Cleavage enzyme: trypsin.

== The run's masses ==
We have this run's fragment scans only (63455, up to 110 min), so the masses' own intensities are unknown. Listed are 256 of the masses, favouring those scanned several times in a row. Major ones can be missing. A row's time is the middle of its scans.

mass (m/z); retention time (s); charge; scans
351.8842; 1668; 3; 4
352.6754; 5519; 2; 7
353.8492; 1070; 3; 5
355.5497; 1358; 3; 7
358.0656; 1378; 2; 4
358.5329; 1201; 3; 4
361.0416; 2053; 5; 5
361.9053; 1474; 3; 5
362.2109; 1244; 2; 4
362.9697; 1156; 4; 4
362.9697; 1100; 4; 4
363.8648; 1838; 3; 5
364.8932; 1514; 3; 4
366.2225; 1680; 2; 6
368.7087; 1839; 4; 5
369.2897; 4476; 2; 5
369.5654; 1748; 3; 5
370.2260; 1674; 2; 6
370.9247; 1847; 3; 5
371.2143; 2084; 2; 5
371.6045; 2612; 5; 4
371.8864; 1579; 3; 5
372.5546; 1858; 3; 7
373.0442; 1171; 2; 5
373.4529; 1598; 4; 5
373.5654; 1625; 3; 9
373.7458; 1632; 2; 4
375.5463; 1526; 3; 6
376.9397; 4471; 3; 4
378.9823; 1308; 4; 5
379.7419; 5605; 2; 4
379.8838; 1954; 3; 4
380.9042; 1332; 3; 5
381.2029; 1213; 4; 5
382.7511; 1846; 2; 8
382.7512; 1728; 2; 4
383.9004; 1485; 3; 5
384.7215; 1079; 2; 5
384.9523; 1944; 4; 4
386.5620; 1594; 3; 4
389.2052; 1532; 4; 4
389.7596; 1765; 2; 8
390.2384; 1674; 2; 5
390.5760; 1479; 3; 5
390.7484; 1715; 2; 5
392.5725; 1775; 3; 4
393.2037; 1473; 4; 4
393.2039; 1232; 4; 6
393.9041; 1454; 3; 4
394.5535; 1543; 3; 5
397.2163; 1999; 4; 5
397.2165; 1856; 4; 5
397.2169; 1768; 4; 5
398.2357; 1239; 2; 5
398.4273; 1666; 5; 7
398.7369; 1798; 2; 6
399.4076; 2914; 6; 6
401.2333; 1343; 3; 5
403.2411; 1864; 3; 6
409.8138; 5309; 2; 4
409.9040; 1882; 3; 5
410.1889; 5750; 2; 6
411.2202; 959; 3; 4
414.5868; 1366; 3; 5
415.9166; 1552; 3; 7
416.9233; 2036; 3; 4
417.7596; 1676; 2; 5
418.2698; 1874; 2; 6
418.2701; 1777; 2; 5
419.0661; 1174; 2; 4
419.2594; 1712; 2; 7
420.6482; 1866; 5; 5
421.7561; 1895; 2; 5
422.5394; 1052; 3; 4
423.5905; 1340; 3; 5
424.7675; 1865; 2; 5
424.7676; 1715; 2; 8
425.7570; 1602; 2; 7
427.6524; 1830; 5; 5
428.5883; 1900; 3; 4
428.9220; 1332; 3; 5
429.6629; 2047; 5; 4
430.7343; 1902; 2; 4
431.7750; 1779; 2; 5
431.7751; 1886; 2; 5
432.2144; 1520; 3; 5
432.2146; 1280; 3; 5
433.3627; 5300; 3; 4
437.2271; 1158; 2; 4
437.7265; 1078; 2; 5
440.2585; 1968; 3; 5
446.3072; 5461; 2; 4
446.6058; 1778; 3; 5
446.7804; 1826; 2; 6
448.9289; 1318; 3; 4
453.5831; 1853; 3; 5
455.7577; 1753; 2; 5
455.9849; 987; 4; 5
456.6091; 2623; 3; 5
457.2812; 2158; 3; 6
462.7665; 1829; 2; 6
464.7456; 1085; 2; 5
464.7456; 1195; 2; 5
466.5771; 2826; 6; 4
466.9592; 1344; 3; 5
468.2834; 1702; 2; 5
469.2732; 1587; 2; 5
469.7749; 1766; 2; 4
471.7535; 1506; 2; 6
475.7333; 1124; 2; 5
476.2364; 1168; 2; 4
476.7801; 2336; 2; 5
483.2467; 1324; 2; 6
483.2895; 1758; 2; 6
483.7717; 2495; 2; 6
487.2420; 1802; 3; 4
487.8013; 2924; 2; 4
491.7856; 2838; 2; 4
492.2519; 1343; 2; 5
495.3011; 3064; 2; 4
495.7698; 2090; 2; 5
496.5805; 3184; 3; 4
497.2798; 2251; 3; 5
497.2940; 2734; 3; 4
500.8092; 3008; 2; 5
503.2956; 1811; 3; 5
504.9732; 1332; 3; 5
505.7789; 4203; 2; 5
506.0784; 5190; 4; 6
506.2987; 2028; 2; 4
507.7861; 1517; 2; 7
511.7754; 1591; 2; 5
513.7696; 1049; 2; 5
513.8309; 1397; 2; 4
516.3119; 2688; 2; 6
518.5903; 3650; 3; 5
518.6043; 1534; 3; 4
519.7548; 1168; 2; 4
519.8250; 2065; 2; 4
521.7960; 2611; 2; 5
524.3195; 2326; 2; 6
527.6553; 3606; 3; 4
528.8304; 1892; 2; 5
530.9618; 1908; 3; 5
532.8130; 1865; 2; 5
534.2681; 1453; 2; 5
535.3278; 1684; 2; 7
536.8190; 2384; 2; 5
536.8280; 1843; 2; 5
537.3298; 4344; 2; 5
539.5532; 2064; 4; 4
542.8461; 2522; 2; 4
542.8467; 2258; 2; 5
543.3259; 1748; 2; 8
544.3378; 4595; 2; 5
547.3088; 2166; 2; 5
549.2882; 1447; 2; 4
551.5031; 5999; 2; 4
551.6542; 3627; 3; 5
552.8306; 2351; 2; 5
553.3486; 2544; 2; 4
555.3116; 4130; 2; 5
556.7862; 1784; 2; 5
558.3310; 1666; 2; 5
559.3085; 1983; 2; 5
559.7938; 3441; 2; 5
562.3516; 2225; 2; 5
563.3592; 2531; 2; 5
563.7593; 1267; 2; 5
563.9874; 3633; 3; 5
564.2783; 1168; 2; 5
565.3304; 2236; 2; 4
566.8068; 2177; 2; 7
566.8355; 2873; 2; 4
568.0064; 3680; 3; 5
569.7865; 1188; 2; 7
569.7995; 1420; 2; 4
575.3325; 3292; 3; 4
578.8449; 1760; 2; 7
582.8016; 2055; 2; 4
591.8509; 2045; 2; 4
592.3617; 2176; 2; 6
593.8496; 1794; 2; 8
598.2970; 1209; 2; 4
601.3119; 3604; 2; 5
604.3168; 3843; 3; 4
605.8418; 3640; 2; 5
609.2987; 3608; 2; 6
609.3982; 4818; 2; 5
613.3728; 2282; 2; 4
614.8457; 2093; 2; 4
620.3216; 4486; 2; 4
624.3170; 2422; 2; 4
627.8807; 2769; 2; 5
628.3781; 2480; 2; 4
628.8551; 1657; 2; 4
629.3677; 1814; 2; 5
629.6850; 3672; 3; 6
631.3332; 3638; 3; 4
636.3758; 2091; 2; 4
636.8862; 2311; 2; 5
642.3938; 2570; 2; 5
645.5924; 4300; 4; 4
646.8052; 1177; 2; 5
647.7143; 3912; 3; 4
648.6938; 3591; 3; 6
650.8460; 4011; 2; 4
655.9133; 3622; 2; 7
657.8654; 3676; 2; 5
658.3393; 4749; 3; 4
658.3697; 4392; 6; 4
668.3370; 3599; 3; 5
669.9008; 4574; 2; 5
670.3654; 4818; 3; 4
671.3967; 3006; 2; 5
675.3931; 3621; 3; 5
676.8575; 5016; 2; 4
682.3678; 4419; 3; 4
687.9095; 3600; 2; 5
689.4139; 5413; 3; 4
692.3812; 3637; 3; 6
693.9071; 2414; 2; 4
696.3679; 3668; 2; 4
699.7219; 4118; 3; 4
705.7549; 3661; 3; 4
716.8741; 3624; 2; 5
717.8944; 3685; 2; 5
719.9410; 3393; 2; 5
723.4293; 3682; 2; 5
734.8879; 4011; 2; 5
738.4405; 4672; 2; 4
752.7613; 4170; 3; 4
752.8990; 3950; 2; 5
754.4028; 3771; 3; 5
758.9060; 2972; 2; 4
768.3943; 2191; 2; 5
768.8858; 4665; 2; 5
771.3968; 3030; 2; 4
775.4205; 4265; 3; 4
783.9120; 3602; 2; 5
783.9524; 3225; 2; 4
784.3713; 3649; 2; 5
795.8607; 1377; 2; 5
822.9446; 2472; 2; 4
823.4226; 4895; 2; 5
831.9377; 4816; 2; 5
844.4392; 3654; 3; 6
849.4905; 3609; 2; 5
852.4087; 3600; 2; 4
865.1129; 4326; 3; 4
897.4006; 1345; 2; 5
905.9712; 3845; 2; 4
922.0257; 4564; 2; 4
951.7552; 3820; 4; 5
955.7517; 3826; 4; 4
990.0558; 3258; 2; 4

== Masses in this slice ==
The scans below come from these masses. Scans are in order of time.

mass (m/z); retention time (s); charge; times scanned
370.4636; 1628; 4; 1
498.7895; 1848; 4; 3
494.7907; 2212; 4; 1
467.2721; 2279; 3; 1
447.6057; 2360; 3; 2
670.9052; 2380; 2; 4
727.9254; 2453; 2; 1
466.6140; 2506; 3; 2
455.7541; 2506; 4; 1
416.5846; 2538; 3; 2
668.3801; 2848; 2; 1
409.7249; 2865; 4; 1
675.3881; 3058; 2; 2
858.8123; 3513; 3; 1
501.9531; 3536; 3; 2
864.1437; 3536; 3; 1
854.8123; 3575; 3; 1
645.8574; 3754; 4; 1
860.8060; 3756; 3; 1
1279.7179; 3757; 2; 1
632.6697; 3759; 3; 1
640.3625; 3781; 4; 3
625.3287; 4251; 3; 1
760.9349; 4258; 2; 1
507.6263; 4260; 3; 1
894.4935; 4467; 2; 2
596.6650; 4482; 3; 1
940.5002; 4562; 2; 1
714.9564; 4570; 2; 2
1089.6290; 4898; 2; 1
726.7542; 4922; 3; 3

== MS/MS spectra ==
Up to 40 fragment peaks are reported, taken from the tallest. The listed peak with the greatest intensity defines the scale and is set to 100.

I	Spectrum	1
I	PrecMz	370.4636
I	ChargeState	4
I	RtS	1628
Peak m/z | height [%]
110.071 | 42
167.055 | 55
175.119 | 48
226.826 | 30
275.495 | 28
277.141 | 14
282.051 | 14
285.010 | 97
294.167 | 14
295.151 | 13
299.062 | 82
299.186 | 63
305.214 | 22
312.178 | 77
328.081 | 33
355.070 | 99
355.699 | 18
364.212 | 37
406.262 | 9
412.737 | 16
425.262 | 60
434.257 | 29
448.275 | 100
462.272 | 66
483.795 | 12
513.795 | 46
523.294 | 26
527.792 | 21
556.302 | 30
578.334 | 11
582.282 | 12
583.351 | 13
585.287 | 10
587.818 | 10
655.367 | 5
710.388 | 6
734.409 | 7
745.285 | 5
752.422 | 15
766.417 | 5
Putative peptide: (tmtpro)-EHRPVMLHR
Match confidence: very high, 99%
Fragment assignments: [(175.119, "y1"), (312.178, "y2"), (425.262, "y3"), (556.302, "y4"), (655.367, "y5"), (752.422, "y6"), (523.294, "y8^2"), (434.257, "b1"), (364.212, "b3^2"), (412.737, "b4^2"), (275.495, "b4^3"), (462.272, "b5^2"), (527.792, "b6^2"), (294.167, "y2-H2O"), (295.151, "y2-NH3"), (710.388, "b3-NH3"), (355.699, "b3-NH3^2"), (406.262, "a1"), (110.071, "immonium H"), (305.214, "cleaved tag")]

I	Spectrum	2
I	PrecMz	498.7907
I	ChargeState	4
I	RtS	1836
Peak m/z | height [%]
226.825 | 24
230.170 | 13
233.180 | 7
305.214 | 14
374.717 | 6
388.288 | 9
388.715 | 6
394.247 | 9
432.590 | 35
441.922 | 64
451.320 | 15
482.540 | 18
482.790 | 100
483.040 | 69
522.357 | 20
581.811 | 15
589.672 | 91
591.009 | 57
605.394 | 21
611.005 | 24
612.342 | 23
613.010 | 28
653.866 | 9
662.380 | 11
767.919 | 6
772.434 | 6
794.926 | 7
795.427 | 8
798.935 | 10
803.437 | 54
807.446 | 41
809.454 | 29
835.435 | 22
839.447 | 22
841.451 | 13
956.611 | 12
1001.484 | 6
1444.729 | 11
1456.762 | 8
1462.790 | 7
Putative peptide: (tmtpro)-ERGEK(tmtpro)DM(ox)AK(tmtpro)
Match confidence: high, 90%
Fragment assignments: [(451.320, "y1"), (522.357, "y2"), (388.715, "b4^2"), (662.380, "b6^2"), (441.922, "b6^3"), (605.394, "y3-CH4SO"), (653.866, "b6-NH3^2"), (482.790, "precursor-CH4SO^4"), (305.214, "cleaved tag"), (483.040, "precursor-CH4SO^4 M+1")]

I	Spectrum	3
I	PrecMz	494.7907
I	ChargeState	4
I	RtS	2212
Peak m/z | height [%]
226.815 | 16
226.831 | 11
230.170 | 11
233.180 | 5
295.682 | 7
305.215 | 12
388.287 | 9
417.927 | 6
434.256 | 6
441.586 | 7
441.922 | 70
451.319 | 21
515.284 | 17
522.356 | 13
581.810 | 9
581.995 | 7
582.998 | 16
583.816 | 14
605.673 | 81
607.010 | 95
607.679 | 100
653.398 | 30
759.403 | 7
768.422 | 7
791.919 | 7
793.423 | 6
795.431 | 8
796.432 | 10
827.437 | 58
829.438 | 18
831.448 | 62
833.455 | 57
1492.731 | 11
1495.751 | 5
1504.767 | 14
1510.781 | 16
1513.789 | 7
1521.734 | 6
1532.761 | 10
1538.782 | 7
Relative to scan 2, the neutral mass is about 16.00 Da lighter. Recurring here: scan 2's b6^3, y1 and y2.
Putative peptide: (tmtpro)-ERGEK(tmtpro)DMAK(tmtpro)
Match confidence: very high, 99%
Fragment assignments: [(451.319, "y1"), (522.356, "y2"), (653.398, "y3"), (768.422, "y4"), (434.256, "b1"), (295.682, "b2^2"), (441.922, "b6^3"), (305.215, "cleaved tag")]

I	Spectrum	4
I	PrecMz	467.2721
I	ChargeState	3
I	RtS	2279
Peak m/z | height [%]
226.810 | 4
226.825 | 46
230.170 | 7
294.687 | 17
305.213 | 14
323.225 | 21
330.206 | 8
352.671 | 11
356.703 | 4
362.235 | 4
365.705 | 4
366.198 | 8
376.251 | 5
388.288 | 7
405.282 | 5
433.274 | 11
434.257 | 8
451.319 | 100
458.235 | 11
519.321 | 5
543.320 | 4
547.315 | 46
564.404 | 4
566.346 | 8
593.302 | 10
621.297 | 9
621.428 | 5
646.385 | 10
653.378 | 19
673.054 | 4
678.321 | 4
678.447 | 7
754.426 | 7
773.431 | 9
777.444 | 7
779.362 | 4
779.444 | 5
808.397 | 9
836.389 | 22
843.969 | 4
Putative peptide: (tmtpro)-GANVTSDK(tmtpro)
Match confidence: very high, 99%
Fragment assignments: [(451.319, "y1"), (566.346, "y2"), (653.378, "y3"), (754.426, "y4"), (362.235, "b1"), (433.274, "b2"), (547.315, "b3"), (646.385, "b4"), (405.282, "a2"), (519.321, "a3"), (305.213, "cleaved tag")]

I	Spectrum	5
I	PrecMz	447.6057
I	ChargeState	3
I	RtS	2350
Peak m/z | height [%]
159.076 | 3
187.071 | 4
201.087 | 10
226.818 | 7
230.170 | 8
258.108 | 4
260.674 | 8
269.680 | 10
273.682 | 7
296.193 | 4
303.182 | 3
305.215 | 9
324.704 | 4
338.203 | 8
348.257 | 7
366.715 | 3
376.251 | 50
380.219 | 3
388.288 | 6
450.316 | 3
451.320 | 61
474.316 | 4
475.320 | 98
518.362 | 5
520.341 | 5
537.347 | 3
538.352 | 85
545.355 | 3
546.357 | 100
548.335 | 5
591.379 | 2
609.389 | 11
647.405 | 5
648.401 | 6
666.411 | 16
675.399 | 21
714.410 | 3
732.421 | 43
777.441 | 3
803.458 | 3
Putative peptide: (tmtpro)-AVAEGASK(tmtpro)
Match confidence: very high, 99%
Fragment assignments: [(451.320, "y1"), (538.352, "y2"), (269.680, "y2^2"), (609.389, "y3"), (666.411, "y4"), (376.251, "b1"), (475.320, "b2"), (546.357, "b3"), (675.399, "b4"), (732.421, "b5"), (803.458, "b6"), (520.341, "y2-H2O"), (260.674, "y2-H2O^2"), (591.379, "y3-H2O"), (296.193, "y3-H2O^2"), (648.401, "y4-H2O"), (324.704, "y4-H2O^2"), (777.441, "y5-H2O"), (714.410, "b5-H2O"), (348.257, "a1"), (518.362, "a3"), (647.405, "a4"), (159.076, "int(AS)"), (187.071, "int(EG)"), (201.087, "int(AE)"), (258.108, "int(AEG)"), (305.215, "cleaved tag")]

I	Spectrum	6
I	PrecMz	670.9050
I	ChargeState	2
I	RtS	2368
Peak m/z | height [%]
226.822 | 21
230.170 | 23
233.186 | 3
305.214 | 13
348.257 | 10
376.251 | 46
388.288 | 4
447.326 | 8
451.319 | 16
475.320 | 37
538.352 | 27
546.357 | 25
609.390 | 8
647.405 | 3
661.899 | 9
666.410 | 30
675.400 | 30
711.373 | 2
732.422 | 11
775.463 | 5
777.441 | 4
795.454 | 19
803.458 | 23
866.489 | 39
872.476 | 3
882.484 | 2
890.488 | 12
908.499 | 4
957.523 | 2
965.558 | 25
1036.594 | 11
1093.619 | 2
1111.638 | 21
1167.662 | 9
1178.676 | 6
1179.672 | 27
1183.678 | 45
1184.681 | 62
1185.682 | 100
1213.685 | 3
The same neutral mass as scan 5, at another charge and at about the same time. Shared peaks include that scan's b3, b4, b5, b6, y1, y2, y3 and y4.
Putative peptide: (tmtpro)-AVAEGASK(tmtpro)
Match confidence: very high, 99%
Fragment assignments: [(451.319, "y1"), (538.352, "y2"), (609.390, "y3"), (666.410, "y4"), (795.454, "y5"), (866.489, "y6"), (965.558, "y7"), (376.251, "b1"), (475.320, "b2"), (546.357, "b3"), (675.400, "b4"), (732.422, "b5"), (803.458, "b6"), (890.488, "b7"), (777.441, "y5-H2O"), (872.476, "b7-H2O"), (348.257, "a1"), (447.326, "a2"), (647.405, "a4"), (775.463, "a6"), (661.899, "precursor-H2O^2"), (305.214, "cleaved tag")]

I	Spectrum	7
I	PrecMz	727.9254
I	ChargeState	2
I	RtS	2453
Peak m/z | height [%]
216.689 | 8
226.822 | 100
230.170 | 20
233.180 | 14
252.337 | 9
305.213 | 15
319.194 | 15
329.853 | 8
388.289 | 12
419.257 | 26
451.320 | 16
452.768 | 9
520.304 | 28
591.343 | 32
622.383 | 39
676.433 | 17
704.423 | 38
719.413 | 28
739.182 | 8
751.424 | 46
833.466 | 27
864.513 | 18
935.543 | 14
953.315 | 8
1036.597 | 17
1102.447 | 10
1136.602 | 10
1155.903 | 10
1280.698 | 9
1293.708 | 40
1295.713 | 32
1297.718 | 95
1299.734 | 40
Putative peptide: (tmtpro)-NTAIEGNK(tmtpro)
Match confidence: very high, 99%
Fragment assignments: [(451.320, "y1"), (622.383, "y3"), (751.424, "y4"), (864.513, "y5"), (935.543, "y6"), (1036.597, "y7"), (419.257, "b1"), (520.304, "b2"), (591.343, "b3"), (704.423, "b4"), (833.466, "b5"), (676.433, "a4"), (719.413, "precursor-NH3^2"), (305.213, "cleaved tag")]

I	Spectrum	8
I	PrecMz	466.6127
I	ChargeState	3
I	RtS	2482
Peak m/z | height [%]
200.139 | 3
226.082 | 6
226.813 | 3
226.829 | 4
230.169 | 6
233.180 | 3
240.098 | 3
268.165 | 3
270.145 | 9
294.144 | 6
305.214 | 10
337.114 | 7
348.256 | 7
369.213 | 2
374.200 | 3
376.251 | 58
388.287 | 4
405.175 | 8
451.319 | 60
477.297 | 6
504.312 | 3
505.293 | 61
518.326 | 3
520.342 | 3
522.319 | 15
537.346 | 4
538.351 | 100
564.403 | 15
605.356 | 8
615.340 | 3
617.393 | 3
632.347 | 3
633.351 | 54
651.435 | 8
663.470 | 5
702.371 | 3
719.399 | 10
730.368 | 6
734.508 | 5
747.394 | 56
Putative peptide: (tmtpro)-AEQNLSK(tmtpro)
Match confidence: very high, 99%
Fragment assignments: [(451.319, "y1"), (538.351, "y2"), (651.435, "y3"), (376.251, "b1"), (505.293, "b2"), (633.351, "b3"), (747.394, "b4"), (520.342, "y2-H2O"), (615.340, "b3-H2O"), (730.368, "b4-NH3"), (348.256, "a1"), (477.297, "a2"), (605.356, "a3"), (719.399, "a4"), (305.214, "cleaved tag")]

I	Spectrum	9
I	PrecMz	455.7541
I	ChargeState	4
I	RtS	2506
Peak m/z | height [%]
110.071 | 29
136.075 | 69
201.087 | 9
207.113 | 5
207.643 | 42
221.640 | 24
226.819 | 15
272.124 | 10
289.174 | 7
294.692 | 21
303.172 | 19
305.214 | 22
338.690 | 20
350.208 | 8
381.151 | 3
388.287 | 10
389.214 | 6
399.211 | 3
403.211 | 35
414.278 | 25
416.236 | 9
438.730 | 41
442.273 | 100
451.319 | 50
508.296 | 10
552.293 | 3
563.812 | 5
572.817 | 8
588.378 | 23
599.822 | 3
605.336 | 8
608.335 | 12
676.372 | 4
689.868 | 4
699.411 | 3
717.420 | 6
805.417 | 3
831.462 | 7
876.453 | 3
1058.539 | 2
Putative peptide: (tmtpro)-HYAEALNEHK(tmtpro)
Match confidence: very high, 99%
Fragment assignments: [(451.319, "y1"), (588.378, "y2"), (294.692, "y2^2"), (717.420, "y3"), (831.462, "y4"), (416.236, "y4^2"), (508.296, "y6^2"), (572.817, "y7^2"), (608.335, "y8^2"), (689.868, "y9^2"), (442.273, "b1"), (221.640, "b1^2"), (605.336, "b2"), (303.172, "b2^2"), (676.372, "b3"), (338.690, "b3^2"), (805.417, "b4"), (403.211, "b4^2"), (876.453, "b5"), (438.730, "b5^2"), (552.293, "b7^2"), (699.411, "y3-H2O"), (350.208, "y3-H2O^2"), (563.812, "y7-H2O^2"), (599.822, "y8-NH3^2"), (414.278, "a1"), (201.087, "int(AE)"), (272.124, "int(AEA)"), (381.151, "int(NEH)"), (110.071, "immonium H"), (136.075, "immonium Y"), (305.214, "cleaved tag")]

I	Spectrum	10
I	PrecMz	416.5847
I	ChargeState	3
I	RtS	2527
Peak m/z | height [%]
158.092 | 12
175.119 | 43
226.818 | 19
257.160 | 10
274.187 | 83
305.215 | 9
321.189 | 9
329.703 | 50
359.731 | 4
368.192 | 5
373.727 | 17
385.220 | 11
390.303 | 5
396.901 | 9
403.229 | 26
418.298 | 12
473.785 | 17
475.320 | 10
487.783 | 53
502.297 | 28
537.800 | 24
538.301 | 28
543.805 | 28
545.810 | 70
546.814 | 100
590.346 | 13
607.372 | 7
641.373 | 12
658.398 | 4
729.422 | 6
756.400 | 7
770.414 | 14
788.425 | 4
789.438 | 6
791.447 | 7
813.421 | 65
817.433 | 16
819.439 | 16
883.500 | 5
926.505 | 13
Putative peptide: (tmtpro)-LGDRVEVR
Match confidence: very high, 99%
Fragment assignments: [(175.119, "y1"), (274.187, "y2"), (403.229, "y3"), (502.297, "y4"), (658.398, "y5"), (329.703, "y5^2"), (418.298, "b1"), (475.320, "b2"), (590.346, "b3"), (373.727, "b4^2"), (487.783, "b6^2"), (158.092, "y1-NH3"), (257.160, "y2-NH3"), (385.220, "y3-H2O"), (641.373, "y5-NH3"), (321.189, "y5-NH3^2"), (756.400, "y6-NH3"), (813.421, "y7-NH3"), (729.422, "b4-NH3"), (390.303, "a1"), (305.215, "cleaved tag")]

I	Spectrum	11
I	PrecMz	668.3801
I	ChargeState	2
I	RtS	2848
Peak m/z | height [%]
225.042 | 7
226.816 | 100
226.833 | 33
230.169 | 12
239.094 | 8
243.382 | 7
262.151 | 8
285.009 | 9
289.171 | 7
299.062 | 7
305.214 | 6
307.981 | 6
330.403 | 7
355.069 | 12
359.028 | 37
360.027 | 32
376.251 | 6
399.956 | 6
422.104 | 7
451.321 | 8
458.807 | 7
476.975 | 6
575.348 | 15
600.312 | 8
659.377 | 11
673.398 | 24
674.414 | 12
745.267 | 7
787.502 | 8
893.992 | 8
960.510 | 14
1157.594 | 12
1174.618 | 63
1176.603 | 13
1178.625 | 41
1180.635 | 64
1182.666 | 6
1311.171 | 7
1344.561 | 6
Putative peptide: (tmtpro)-AAQVLASESR
Match confidence: moderate, 75%
Fragment assignments: [(262.151, "y2"), (960.510, "y9"), (376.251, "b1"), (575.348, "b3"), (674.414, "b4"), (787.502, "b5"), (659.377, "precursor-H2O^2"), (305.214, "cleaved tag")]

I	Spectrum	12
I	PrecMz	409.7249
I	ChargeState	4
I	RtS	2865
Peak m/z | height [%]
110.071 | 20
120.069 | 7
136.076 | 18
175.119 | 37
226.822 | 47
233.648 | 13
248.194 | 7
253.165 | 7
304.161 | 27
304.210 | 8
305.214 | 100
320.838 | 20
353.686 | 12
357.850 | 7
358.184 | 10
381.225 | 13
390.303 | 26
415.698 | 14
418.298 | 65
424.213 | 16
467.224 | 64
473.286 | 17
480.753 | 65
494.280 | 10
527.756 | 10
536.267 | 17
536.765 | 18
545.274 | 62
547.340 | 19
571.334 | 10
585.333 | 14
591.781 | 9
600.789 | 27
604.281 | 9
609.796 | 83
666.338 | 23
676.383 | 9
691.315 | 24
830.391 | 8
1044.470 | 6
Putative peptide: (tmtpro)-LEELRSHYER
Match confidence: very high, 99%
Fragment assignments: [(175.119, "y1"), (304.161, "y2"), (467.224, "y3"), (604.281, "y4"), (691.315, "y5"), (424.213, "y6^2"), (480.753, "y7^2"), (320.838, "y7^3"), (545.274, "y8^2"), (609.796, "y9^2"), (418.298, "b1"), (547.340, "b2"), (676.383, "b3"), (473.286, "b5^2"), (585.333, "b7^2"), (830.391, "y6-NH3"), (415.698, "y6-NH3^2"), (536.267, "y8-H2O^2"), (536.765, "y8-NH3^2"), (600.789, "y9-H2O^2"), (390.303, "a1"), (494.280, "int(LRSH)"), (110.071, "immonium H"), (136.076, "immonium Y"), (305.214, "cleaved tag")]

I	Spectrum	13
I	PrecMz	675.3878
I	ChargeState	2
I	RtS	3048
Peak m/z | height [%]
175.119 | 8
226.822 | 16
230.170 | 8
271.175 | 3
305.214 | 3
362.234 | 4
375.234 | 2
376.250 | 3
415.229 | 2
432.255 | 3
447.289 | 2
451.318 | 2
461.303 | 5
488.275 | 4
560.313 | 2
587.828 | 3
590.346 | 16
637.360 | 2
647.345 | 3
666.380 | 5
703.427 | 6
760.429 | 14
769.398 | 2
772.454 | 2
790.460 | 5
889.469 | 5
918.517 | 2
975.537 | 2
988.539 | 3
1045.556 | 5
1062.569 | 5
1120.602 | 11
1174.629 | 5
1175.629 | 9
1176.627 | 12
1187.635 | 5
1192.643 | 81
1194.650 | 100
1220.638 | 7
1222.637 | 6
Putative peptide: (tmtpro)-GVELSQGSLR
Match confidence: very high, 99%
Fragment assignments: [(175.119, "y1"), (375.234, "y3"), (432.255, "y4"), (560.313, "y5"), (647.345, "y6"), (760.429, "y7"), (889.469, "y8"), (988.539, "y9"), (362.234, "b1"), (461.303, "b2"), (590.346, "b3"), (703.427, "b4"), (790.460, "b5"), (918.517, "b6"), (975.537, "b7"), (1062.569, "b8"), (271.175, "y2-NH3"), (415.229, "y4-NH3"), (772.454, "b5-H2O"), (666.380, "precursor-H2O^2"), (305.214, "cleaved tag")]

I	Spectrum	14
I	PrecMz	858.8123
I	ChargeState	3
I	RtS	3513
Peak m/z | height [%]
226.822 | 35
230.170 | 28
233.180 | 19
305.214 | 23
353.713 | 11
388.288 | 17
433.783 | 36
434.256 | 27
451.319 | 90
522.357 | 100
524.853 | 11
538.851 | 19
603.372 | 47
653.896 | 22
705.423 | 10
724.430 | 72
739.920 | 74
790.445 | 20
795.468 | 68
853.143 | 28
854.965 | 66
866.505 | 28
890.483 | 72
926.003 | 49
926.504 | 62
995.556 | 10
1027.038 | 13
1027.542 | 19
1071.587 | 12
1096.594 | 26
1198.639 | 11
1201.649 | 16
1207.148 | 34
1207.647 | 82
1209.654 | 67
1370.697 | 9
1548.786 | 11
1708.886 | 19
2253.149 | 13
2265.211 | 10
Putative peptide: (tmtpro)-EK(tmtpro)PLETGDTEAAW(ox)AK(tmtpro)
Match confidence: high, 90%
Fragment assignments: [(451.319, "y1"), (522.357, "y2"), (724.430, "y3"), (795.468, "y4"), (866.505, "y5"), (995.556, "y6"), (1096.594, "y7"), (434.256, "b1"), (433.783, "b2^2"), (538.851, "b4^2"), (603.372, "b5^2"), (653.896, "b6^2"), (739.920, "b8^2"), (790.445, "b9^2"), (854.965, "b10^2"), (890.483, "b11^2"), (926.003, "b12^2"), (1027.038, "b13^2"), (853.143, "precursor-NH3^3"), (305.214, "cleaved tag"), (926.504, "b12^2 M+1"), (1027.542, "b13^2 M+1")]

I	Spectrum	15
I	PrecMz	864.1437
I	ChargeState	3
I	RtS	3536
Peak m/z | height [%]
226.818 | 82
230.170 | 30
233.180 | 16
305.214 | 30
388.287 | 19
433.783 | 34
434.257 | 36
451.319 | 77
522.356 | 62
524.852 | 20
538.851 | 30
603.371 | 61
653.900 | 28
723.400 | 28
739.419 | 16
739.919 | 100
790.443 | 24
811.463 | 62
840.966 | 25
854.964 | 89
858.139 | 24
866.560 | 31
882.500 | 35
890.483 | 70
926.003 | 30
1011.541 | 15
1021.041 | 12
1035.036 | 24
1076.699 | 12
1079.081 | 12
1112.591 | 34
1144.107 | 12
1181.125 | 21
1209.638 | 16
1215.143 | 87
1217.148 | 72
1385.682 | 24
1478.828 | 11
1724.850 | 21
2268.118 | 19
Compared with scan 14, the neutral mass is about 15.99 Da heavier. Recurring here: scan 14's b6^2, b8^2, b9^2, b10^2, b11^2, b12^2, y1 and y2. Shifted by that mass, divided by the ion's charge: that scan's b13^2 to 1035.036, y4 to 811.463, y5 to 882.500, y6 to 1011.541, y7 to 1112.591.
Putative peptide: (tmtpro)-EK(tmtpro)PLETGDTEAAW(diox)AK(tmtpro)
Match confidence: high, 90%
Fragment assignments: [(451.319, "y1"), (522.356, "y2"), (811.463, "y4"), (882.500, "y5"), (1011.541, "y6"), (1112.591, "y7"), (1385.682, "y10"), (1724.850, "y13"), (1079.081, "y14^2"), (434.257, "b1"), (866.560, "b2"), (433.783, "b2^2"), (1076.699, "b4"), (538.851, "b4^2"), (603.371, "b5^2"), (653.900, "b6^2"), (1478.828, "b8"), (739.919, "b8^2"), (790.443, "b9^2"), (854.964, "b10^2"), (890.483, "b11^2"), (926.003, "b12^2"), (1035.036, "b13^2"), (723.400, "y3-NH3"), (858.139, "precursor-H2O^3"), (305.214, "cleaved tag")]

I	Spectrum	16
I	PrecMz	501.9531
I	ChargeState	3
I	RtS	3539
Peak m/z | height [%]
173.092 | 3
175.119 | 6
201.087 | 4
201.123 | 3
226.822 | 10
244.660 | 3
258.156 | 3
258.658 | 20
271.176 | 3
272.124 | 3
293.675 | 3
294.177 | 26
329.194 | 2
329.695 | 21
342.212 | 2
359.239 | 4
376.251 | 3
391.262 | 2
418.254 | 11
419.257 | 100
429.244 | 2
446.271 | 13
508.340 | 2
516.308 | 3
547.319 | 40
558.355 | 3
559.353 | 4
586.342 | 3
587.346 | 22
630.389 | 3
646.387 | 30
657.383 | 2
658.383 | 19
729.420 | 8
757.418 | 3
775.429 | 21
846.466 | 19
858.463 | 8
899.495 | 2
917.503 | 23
Putative peptide: (tmtpro)-NPAAAEVTSALR
Match confidence: very high, 99%
Fragment assignments: [(175.119, "y1"), (359.239, "y3"), (446.271, "y4"), (547.319, "y5"), (646.387, "y6"), (775.429, "y7"), (846.466, "y8"), (917.503, "y9"), (419.257, "b1"), (516.308, "b2"), (587.346, "b3"), (658.383, "b4"), (729.420, "b5"), (858.463, "b6"), (271.176, "y2-NH3"), (342.212, "y3-NH3"), (429.244, "y4-NH3"), (757.418, "y7-H2O"), (899.495, "y9-H2O"), (391.262, "a1"), (559.353, "a3"), (630.389, "a4"), (173.092, "int(AE-CO)"), (201.087, "int(AE)"), (201.123, "int(VT)"), (272.124, "int(AAE)")]

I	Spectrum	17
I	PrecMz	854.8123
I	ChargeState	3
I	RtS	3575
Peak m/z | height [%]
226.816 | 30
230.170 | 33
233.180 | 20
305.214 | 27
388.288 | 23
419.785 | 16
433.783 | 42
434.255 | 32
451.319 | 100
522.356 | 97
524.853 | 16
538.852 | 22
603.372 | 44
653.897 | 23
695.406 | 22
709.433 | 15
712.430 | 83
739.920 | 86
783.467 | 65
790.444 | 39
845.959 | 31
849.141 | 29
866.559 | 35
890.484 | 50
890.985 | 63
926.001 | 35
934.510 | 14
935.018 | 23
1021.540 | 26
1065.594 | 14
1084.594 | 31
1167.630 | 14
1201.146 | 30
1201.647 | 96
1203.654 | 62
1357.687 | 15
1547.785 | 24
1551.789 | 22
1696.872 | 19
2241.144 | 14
Against scan 14, this peptide measures about 12.00 Da lighter. The peaks in common include that scan's b5^2, b6^2, b8^2, b9^2, b11^2, b12^2, y1 and y2. Moved by the same mass: that scan's y3 to 712.430, y4 to 783.467, y7 to 1084.594.
Putative peptide: (tmtpro)-EK(tmtpro)PLETGDTEAAW(kyn)AK(tmtpro)
Match confidence: high, 90%
Fragment assignments: [(451.319, "y1"), (522.356, "y2"), (712.430, "y3"), (783.467, "y4"), (1084.594, "y7"), (1357.687, "y10"), (1696.872, "y13"), (434.255, "b1"), (866.559, "b2"), (433.783, "b2^2"), (538.852, "b4^2"), (603.372, "b5^2"), (653.897, "b6^2"), (739.920, "b8^2"), (790.444, "b9^2"), (890.484, "b11^2"), (926.001, "b12^2"), (695.406, "y3-NH3"), (845.959, "b10-H2O^2"), (849.141, "precursor-NH3^3"), (305.214, "cleaved tag"), (890.985, "b11^2 M+1")]

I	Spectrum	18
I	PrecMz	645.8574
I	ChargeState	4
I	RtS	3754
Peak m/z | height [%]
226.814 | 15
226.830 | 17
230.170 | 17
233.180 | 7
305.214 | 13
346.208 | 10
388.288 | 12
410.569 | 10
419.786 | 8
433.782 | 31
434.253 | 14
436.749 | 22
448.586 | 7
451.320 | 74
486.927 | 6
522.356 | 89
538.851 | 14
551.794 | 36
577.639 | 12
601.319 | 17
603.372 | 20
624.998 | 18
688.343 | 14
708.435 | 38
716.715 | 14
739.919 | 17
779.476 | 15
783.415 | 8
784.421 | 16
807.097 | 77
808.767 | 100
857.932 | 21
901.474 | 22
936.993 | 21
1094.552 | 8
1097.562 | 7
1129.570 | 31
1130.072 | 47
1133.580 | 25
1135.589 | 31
Relative to scan 14, this peptide measures about 5.99 Da heavier. The peaks in common include that scan's b1, b2^2, b4^2, b5^2, b8^2, y1 and y2.
Putative peptide: (tmtpro)-EK(tmtpro)PLETGDTEAAWAK(tmtpro), carrying a sodium ion in place of a proton (+21.982 Da) at an undetermined site
Match confidence: high, 90%
Fragment assignments: [(451.320, "y1"), (522.356, "y2"), (708.435, "y3"), (779.476, "y4"), (551.794, "y7^2"), (688.343, "y10^2"), (857.932, "y13^2"), (434.253, "b1"), (433.782, "b2^2"), (538.851, "b4^2"), (603.372, "b5^2"), (739.919, "b8^2"), (901.474, "b11^2"), (936.993, "b12^2"), (346.208, "y3-NH3^2"), (305.214, "cleaved tag")]

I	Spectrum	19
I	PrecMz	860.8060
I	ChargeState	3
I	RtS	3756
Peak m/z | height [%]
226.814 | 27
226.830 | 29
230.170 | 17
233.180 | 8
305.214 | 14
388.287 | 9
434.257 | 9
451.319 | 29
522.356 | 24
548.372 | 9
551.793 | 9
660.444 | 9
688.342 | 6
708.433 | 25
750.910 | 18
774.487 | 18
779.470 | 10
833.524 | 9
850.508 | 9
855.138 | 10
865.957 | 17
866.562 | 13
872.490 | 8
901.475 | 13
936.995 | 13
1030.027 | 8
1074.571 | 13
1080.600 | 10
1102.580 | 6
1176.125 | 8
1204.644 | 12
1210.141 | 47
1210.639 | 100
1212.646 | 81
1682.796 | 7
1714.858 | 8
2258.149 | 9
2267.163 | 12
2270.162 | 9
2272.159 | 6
The same neutral mass as scan 18, at another charge and at about the same time. A modification may sit on another residue here, which would move the fragments between the two sites. Recurring here: that scan's b1, b11^2, b12^2, y1, y2, y3, y4 and y10^2.
Putative peptide: (tmtpro)-EK(tmtpro)PLETGDTEAAWAK(tmtpro) + a sodium ion in place of a proton (+21.982 Da) (site open)
Match confidence: high, 90%
Fragment assignments: [(451.319, "y1"), (522.356, "y2"), (708.433, "y3"), (779.470, "y4"), (850.508, "y5"), (1080.600, "y7"), (688.342, "y10^2"), (1714.858, "y13"), (434.257, "b1"), (866.562, "b2"), (750.910, "b8^2"), (865.957, "b10^2"), (901.475, "b11^2"), (936.995, "b12^2"), (1030.027, "b13^2"), (855.138, "precursor-NH3^3"), (305.214, "cleaved tag")]

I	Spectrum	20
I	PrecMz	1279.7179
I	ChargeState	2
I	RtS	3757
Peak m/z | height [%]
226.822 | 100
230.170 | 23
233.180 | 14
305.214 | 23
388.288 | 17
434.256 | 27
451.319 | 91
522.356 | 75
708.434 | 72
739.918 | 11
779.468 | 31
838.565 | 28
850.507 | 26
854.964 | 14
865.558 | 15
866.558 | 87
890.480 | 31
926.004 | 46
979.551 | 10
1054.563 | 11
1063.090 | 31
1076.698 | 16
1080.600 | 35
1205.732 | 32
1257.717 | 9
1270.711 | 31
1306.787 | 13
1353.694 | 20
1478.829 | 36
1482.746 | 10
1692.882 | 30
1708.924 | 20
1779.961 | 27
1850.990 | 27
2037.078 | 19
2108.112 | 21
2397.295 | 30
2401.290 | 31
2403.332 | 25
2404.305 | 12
Compared with scan 17, the neutral mass is about 3.99 Da lighter. Recurring here: that scan's b1, b2, b8^2, b11^2, b12^2, y1 and y2. Shifted by that mass: scan 17's y3 to 708.434, y4 to 779.468, y7 to 1080.600, y10 to 1353.694, y13 to 1692.882.
Putative peptide: (tmtpro)-EK(tmtpro)PLETGDTEAAWAK(tmtpro)
Match confidence: very high, 99%
Fragment assignments: [(451.319, "y1"), (522.356, "y2"), (708.434, "y3"), (779.468, "y4"), (850.507, "y5"), (979.551, "y6"), (1080.600, "y7"), (1353.694, "y10"), (1482.746, "y11"), (1692.882, "y13"), (1063.090, "y14^2"), (434.256, "b1"), (866.558, "b2"), (1076.698, "b4"), (1205.732, "b5"), (1306.787, "b6"), (1478.829, "b8"), (739.918, "b8^2"), (1708.924, "b10"), (854.964, "b10^2"), (1779.961, "b11"), (890.480, "b11^2"), (1850.990, "b12"), (926.004, "b12^2"), (2037.078, "b13"), (2108.112, "b14"), (1054.563, "b14^2"), (838.565, "a2"), (1270.711, "precursor-H2O^2"), (305.214, "cleaved tag")]

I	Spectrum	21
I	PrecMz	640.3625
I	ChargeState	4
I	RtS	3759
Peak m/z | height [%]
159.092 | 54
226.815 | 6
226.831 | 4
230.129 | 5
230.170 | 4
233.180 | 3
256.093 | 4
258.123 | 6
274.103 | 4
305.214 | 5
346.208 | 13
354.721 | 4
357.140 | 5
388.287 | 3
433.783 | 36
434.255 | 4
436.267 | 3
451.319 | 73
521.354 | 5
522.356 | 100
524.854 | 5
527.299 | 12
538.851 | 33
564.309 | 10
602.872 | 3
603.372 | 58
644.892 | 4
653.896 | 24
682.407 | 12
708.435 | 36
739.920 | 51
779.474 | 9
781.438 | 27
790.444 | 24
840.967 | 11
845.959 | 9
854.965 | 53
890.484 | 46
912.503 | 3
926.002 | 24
The same neutral mass as scan 20, at another charge and at about the same time. The peaks in common include scan 20's b8^2, b10^2, b11^2, b12^2, y1, y2, y3 and y4.
Putative peptide: (tmtpro)-EK(tmtpro)PLETGDTEAAWAK(tmtpro)
Match confidence: very high, 99%
Fragment assignments: [(451.319, "y1"), (522.356, "y2"), (708.435, "y3"), (354.721, "y3^2"), (779.474, "y4"), (434.255, "b1"), (433.783, "b2^2"), (538.851, "b4^2"), (603.372, "b5^2"), (653.896, "b6^2"), (682.407, "b7^2"), (739.920, "b8^2"), (790.444, "b9^2"), (854.965, "b10^2"), (890.484, "b11^2"), (926.002, "b12^2"), (346.208, "y3-NH3^2"), (644.892, "b6-H2O^2"), (781.438, "b9-H2O^2"), (845.959, "b10-H2O^2"), (230.129, "int(AW-CO)"), (256.093, "int(TGD-H2O)"), (258.123, "int(AW)"), (274.103, "int(TGD)"), (159.092, "immonium W"), (305.214, "cleaved tag")]

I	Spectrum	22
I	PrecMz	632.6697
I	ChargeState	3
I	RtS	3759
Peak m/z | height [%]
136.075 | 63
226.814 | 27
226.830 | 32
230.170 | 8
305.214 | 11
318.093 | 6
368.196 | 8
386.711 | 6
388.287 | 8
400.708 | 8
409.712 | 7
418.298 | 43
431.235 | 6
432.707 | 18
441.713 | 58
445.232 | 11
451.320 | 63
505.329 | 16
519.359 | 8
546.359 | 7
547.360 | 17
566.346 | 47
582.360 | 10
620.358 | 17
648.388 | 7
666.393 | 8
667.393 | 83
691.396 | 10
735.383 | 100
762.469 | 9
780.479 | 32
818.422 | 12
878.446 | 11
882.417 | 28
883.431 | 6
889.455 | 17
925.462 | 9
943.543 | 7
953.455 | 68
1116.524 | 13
Putative peptide: (tmtpro)-ISDDM(ox)AYLTDK(tmtpro)
Match confidence: very high, 99%
Fragment assignments: [(451.320, "y1"), (566.346, "y2"), (667.393, "y3"), (780.479, "y4"), (943.543, "y5"), (418.298, "b1"), (505.329, "b2"), (620.358, "b3"), (735.383, "b4"), (882.417, "b5"), (953.455, "b6"), (1116.524, "b7"), (762.469, "y4-H2O"), (818.422, "b5-CH4SO"), (889.455, "b6-CH4SO"), (925.462, "a6"), (318.093, "int(SDD)"), (136.075, "immonium Y"), (305.214, "cleaved tag")]

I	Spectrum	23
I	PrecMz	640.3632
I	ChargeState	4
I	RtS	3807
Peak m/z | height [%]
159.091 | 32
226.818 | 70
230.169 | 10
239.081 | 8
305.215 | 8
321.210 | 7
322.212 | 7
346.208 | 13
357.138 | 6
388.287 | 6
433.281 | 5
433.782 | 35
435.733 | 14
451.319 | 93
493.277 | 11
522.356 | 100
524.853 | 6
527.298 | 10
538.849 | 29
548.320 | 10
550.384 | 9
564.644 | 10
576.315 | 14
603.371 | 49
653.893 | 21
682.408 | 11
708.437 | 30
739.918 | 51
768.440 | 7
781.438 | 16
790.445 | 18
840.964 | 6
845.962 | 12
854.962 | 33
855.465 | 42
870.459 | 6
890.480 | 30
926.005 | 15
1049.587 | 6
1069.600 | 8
The same neutral mass as scan 20, in a different charge state. Recurring here: that scan's b8^2, b10^2, b11^2, b12^2, y1, y2 and y3.
Putative peptide: (tmtpro)-EK(tmtpro)PLETGDTEAAWAK(tmtpro)
Match confidence: very high, 98%
Fragment assignments: [(451.319, "y1"), (522.356, "y2"), (708.437, "y3"), (433.782, "b2^2"), (538.849, "b4^2"), (603.371, "b5^2"), (653.893, "b6^2"), (682.408, "b7^2"), (739.918, "b8^2"), (790.445, "b9^2"), (854.962, "b10^2"), (890.480, "b11^2"), (926.005, "b12^2"), (346.208, "y3-NH3^2"), (781.438, "b9-H2O^2"), (845.962, "b10-H2O^2"), (159.091, "immonium W"), (305.215, "cleaved tag"), (855.465, "b10^2 M+1")]

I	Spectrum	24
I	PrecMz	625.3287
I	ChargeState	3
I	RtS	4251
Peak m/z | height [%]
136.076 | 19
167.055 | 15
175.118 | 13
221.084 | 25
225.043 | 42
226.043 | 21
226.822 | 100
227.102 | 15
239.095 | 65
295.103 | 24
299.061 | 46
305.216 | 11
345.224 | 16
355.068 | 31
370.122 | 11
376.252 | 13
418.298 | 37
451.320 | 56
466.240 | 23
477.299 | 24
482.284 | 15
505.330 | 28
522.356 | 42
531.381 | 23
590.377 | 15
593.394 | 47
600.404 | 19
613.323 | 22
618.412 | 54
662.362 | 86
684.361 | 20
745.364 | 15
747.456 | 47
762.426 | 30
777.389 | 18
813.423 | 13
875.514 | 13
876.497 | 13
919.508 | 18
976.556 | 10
Putative peptide: (tmtpro)-LSLEEANQ(deam)AMHGLR
Match confidence: low, 55%
Also possible: (tmtpro)-LSLEEAN(deam)QAMHGLR [low, 40%]
Positional isomers that this scan does not fully resolve.
Fragment assignments (best match): [(175.118, "y1"), (345.224, "y3"), (482.284, "y4"), (613.323, "y5"), (684.361, "y6"), (418.298, "b1"), (505.330, "b2"), (618.412, "b3"), (747.456, "b4"), (876.497, "b5"), (600.404, "b3-H2O"), (305.216, "cleaved tag")]

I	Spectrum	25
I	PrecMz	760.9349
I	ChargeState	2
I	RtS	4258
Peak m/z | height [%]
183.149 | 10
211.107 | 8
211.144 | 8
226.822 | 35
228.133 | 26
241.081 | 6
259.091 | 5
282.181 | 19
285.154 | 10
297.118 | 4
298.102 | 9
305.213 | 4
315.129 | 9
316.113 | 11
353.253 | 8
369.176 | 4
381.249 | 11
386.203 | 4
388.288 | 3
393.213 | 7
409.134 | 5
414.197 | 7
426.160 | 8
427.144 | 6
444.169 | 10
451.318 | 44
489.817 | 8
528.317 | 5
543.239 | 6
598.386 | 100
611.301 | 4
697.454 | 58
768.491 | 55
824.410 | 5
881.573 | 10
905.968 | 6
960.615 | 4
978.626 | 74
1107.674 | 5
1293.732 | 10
Putative peptide: VQGEEPLAVFK(tmtpro)
Match confidence: very high, 99%
Fragment assignments: [(451.318, "y1"), (598.386, "y2"), (697.454, "y3"), (768.491, "y4"), (881.573, "y5"), (978.626, "y6"), (489.817, "y6^2"), (1107.674, "y7"), (1293.732, "y9"), (228.133, "b2"), (285.154, "b3"), (414.197, "b4"), (543.239, "b5"), (824.410, "b8"), (211.107, "b2-NH3"), (386.203, "a4"), (183.149, "int(PL-CO)"), (211.144, "int(PL)"), (241.081, "int(EE-H2O)"), (259.091, "int(EE)"), (282.181, "int(PLA)"), (297.118, "int(QGE-H2O)"), (298.102, "int(GEE-H2O)"), (315.129, "int(QGE)"), (316.113, "int(GEE)"), (381.249, "int(PLAV)"), (444.169, "int(QGEE)"), (528.317, "int(PLAVF)"), (305.213, "cleaved tag")]

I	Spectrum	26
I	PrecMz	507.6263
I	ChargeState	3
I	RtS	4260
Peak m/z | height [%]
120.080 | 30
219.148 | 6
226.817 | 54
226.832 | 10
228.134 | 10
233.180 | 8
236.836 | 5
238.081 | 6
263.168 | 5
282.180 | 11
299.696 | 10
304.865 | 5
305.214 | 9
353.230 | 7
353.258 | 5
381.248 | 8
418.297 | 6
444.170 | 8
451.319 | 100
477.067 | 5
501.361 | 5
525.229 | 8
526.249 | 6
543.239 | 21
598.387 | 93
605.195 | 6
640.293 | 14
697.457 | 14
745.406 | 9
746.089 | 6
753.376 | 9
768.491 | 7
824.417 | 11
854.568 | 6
The same neutral mass as scan 25, at another charge and at about the same time. The peaks in common include scan 25's b2, b5, b8, y1, y2, y3 and y4.
Putative peptide: VQGEEPLAVFK(tmtpro)
Match confidence: very high, 99%
Fragment assignments: [(451.319, "y1"), (598.387, "y2"), (299.696, "y2^2"), (697.457, "y3"), (768.491, "y4"), (228.134, "b2"), (543.239, "b5"), (640.293, "b6"), (753.376, "b7"), (824.417, "b8"), (525.229, "b5-H2O"), (282.180, "int(PLA)"), (381.248, "int(PLAV)"), (444.170, "int(QGEE)"), (120.080, "immonium F"), (305.214, "cleaved tag")]

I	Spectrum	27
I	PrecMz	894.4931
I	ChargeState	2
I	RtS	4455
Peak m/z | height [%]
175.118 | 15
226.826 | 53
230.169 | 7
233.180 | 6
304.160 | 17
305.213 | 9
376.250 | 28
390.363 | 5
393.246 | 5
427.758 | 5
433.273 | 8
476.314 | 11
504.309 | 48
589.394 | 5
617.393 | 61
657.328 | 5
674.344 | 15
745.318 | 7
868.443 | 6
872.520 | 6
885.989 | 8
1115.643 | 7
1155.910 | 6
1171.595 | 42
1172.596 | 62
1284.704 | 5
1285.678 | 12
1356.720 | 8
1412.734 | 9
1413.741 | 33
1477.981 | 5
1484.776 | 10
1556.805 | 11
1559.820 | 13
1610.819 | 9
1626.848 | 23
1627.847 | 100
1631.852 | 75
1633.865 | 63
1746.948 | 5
Putative peptide: (tmtpro)-AGALPASLEQLEER
Match confidence: very high, 99%
Fragment assignments: [(175.118, "y1"), (304.160, "y2"), (674.344, "y5"), (1171.595, "y10"), (1412.734, "y13"), (376.250, "b1"), (433.273, "b2"), (504.309, "b3"), (617.393, "b4"), (872.520, "b7"), (476.314, "a3"), (589.394, "a4"), (885.989, "precursor-NH3^2"), (305.213, "cleaved tag")]

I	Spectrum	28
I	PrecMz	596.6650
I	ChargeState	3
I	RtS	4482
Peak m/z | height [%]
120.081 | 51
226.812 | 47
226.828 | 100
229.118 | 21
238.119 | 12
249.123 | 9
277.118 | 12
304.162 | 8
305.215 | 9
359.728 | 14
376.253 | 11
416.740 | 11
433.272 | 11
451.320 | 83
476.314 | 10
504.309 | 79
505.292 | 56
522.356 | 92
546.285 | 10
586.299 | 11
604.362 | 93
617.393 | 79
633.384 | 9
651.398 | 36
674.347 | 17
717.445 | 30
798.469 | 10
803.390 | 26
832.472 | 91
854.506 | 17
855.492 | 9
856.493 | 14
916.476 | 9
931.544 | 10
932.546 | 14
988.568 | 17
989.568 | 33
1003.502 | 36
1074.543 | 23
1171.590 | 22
The same neutral mass as scan 27, at another charge and at about the same time. Recurring here: that scan's b1, b2, b3, b4, y2, y5 and y10.
Putative peptide: (tmtpro)-AGALPASLEQLEER
Match confidence: very high, 99%
Fragment assignments: [(304.162, "y2"), (546.285, "y4"), (674.347, "y5"), (803.390, "y6"), (916.476, "y7"), (1003.502, "y8"), (1074.543, "y9"), (1171.590, "y10"), (586.299, "y10^2"), (376.253, "b1"), (433.272, "b2"), (504.309, "b3"), (617.393, "b4"), (854.506, "b7-H2O"), (476.314, "a3"), (305.215, "cleaved tag")]
Likely also present: (tmtpro)-AEVIDVGFEAK(tmtpro) (3+), giving y1 451.320, b2 505.292, y2 522.356, b3 604.362, y3 651.398, b4 717.445, y4 798.469, b5 832.472, y5 855.492, b6 931.544, b7 988.568

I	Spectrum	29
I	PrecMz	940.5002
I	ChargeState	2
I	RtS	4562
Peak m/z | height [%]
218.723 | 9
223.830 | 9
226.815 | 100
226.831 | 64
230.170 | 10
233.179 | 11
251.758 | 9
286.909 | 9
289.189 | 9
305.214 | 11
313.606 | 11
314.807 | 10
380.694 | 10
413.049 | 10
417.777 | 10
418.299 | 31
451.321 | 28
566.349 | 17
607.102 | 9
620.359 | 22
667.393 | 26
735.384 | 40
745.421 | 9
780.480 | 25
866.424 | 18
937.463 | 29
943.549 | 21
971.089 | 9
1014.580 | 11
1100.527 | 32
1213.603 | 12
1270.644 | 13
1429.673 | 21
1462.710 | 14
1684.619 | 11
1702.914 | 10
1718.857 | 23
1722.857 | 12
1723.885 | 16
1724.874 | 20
Compared with scan 22, this peptide measures about 16.00 Da lighter. Shared peaks include that scan's b1, b3, b4, y1, y2, y3, y4 and y5. Moved by the same mass: scan 22's b5 to 866.424, b6 to 937.463, b7 to 1100.527.
Putative peptide: (tmtpro)-ISDDMAYLTDK(tmtpro)
Match confidence: very high, 99%
Fragment assignments: [(451.321, "y1"), (566.349, "y2"), (667.393, "y3"), (780.480, "y4"), (943.549, "y5"), (1014.580, "y6"), (1462.710, "y10"), (418.299, "b1"), (620.359, "b3"), (735.384, "b4"), (866.424, "b5"), (937.463, "b6"), (1100.527, "b7"), (1213.603, "b8"), (1429.673, "b10"), (305.214, "cleaved tag")]

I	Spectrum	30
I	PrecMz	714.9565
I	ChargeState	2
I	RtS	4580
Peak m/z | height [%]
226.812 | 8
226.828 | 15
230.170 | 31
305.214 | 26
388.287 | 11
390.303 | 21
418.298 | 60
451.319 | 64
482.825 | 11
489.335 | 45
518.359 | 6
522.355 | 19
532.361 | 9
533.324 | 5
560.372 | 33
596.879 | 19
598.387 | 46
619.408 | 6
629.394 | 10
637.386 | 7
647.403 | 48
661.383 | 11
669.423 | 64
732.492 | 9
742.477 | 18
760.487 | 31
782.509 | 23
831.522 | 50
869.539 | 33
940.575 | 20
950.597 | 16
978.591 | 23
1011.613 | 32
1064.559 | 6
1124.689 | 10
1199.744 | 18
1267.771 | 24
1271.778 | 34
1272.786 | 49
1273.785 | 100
Putative peptide: (tmtpro)-LAASIAFK(tmtpro)
Match confidence: very high, 99%
Fragment assignments: [(451.319, "y1"), (598.387, "y2"), (669.423, "y3"), (782.509, "y4"), (869.539, "y5"), (940.575, "y6"), (1011.613, "y7"), (418.298, "b1"), (489.335, "b2"), (560.372, "b3"), (647.403, "b4"), (760.487, "b5"), (831.522, "b6"), (978.591, "b7"), (629.394, "b4-H2O"), (742.477, "b5-H2O"), (390.303, "a1"), (619.408, "a4"), (732.492, "a5"), (950.597, "a7"), (305.214, "cleaved tag")]

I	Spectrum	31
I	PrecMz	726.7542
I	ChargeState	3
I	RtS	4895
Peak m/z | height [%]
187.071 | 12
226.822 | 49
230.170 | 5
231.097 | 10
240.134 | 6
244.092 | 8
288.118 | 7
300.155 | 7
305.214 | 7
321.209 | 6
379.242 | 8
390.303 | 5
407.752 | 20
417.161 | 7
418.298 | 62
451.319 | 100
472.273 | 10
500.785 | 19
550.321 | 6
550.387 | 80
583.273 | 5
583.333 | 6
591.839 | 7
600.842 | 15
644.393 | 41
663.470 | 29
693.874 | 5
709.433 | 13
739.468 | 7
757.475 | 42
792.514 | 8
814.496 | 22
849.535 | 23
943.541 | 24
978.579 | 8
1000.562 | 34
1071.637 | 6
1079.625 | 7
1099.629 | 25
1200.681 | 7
Putative peptide: (tmtpro)-LPELGEGVTEGELVK(tmtpro)
Match confidence: very high, 99%
Fragment assignments: [(451.319, "y1"), (550.387, "y2"), (663.470, "y3"), (792.514, "y4"), (849.535, "y5"), (978.579, "y6"), (1079.625, "y7"), (418.298, "b1"), (644.393, "b3"), (757.475, "b4"), (814.496, "b5"), (943.541, "b6"), (1000.562, "b7"), (1099.629, "b8"), (1200.681, "b9"), (739.468, "b4-H2O"), (390.303, "a1"), (1071.637, "a8"), (187.071, "int(GE)"), (231.097, "int(TE)"), (244.092, "int(GEG)"), (288.118, "int(TEG)"), (300.155, "int(ELG)"), (417.161, "int(TEGE)"), (583.273, "int(PELGEG)"), (305.214, "cleaved tag")]

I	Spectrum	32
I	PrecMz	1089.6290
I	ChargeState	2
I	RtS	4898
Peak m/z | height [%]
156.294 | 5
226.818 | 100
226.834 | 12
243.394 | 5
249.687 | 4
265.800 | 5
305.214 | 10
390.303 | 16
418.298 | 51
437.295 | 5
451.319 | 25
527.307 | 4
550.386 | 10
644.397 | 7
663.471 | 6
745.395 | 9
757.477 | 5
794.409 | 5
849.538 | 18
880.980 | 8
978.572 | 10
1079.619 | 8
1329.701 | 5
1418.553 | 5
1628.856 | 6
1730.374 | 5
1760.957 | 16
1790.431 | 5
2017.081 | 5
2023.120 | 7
Same neutral mass as scan 31, at another charge and at about the same time. The peaks in common include scan 31's b3, b4, y1, y2, y3, y5, y6 and y7.
Putative peptide: (tmtpro)-LPELGEGVTEGELVK(tmtpro)
Match confidence: very high, 99%
Fragment assignments: [(451.319, "y1"), (550.386, "y2"), (663.471, "y3"), (849.538, "y5"), (978.572, "y6"), (1079.619, "y7"), (1760.957, "y14"), (880.980, "y14^2"), (418.298, "b1"), (644.397, "b3"), (757.477, "b4"), (1628.856, "b13"), (390.303, "a1"), (305.214, "cleaved tag")]

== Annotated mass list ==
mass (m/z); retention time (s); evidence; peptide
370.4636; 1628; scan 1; (tmtpro)-EHRPVMLHR
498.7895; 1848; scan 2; (tmtpro)-ERGEK(tmtpro)DM(ox)AK(tmtpro)
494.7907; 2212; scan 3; (tmtpro)-ERGEK(tmtpro)DMAK(tmtpro)
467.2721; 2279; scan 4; (tmtpro)-GANVTSDK(tmtpro)
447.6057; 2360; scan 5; (tmtpro)-AVAEGASK(tmtpro)
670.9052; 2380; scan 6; (tmtpro)-AVAEGASK(tmtpro)
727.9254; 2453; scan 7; (tmtpro)-NTAIEGNK(tmtpro)
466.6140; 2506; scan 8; (tmtpro)-AEQNLSK(tmtpro)
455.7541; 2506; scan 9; (tmtpro)-HYAEALNEHK(tmtpro)
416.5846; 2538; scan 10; (tmtpro)-LGDRVEVR
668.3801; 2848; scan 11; (tmtpro)-AAQVLASESR (uncertain)
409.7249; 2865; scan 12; (tmtpro)-LEELRSHYER
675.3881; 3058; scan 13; (tmtpro)-GVELSQGSLR
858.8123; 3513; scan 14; (tmtpro)-EK(tmtpro)PLETGDTEAAW(ox)AK(tmtpro)
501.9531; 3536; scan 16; (tmtpro)-NPAAAEVTSALR
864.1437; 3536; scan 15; (tmtpro)-EK(tmtpro)PLETGDTEAAW(diox)AK(tmtpro)
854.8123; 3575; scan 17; (tmtpro)-EK(tmtpro)PLETGDTEAAW(kyn)AK(tmtpro)
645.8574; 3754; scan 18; (tmtpro)-EK(tmtpro)PLETGDTEAAWAK(tmtpro) + a sodium ion in place of a proton (+21.982 Da) (site open)
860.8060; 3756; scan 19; (tmtpro)-EK(tmtpro)PLETGDTEAAWAK(tmtpro) with a sodium ion in place of a proton (+21.982 Da); the site is not settled
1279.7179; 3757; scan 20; (tmtpro)-EK(tmtpro)PLETGDTEAAWAK(tmtpro)
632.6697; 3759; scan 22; (tmtpro)-ISDDM(ox)AYLTDK(tmtpro)
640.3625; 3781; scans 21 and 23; (tmtpro)-EK(tmtpro)PLETGDTEAAWAK(tmtpro)
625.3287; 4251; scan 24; (tmtpro)-LSLEEANQ(deam)AMHGLR (site uncertain)
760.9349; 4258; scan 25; VQGEEPLAVFK(tmtpro)
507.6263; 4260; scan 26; VQGEEPLAVFK(tmtpro)
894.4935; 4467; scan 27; (tmtpro)-AGALPASLEQLEER
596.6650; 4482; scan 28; (tmtpro)-AGALPASLEQLEER
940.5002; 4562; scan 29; (tmtpro)-ISDDMAYLTDK(tmtpro)
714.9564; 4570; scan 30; (tmtpro)-LAASIAFK(tmtpro)
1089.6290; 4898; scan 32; (tmtpro)-LPELGEGVTEGELVK(tmtpro)
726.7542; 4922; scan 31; (tmtpro)-LPELGEGVTEGELVK(tmtpro)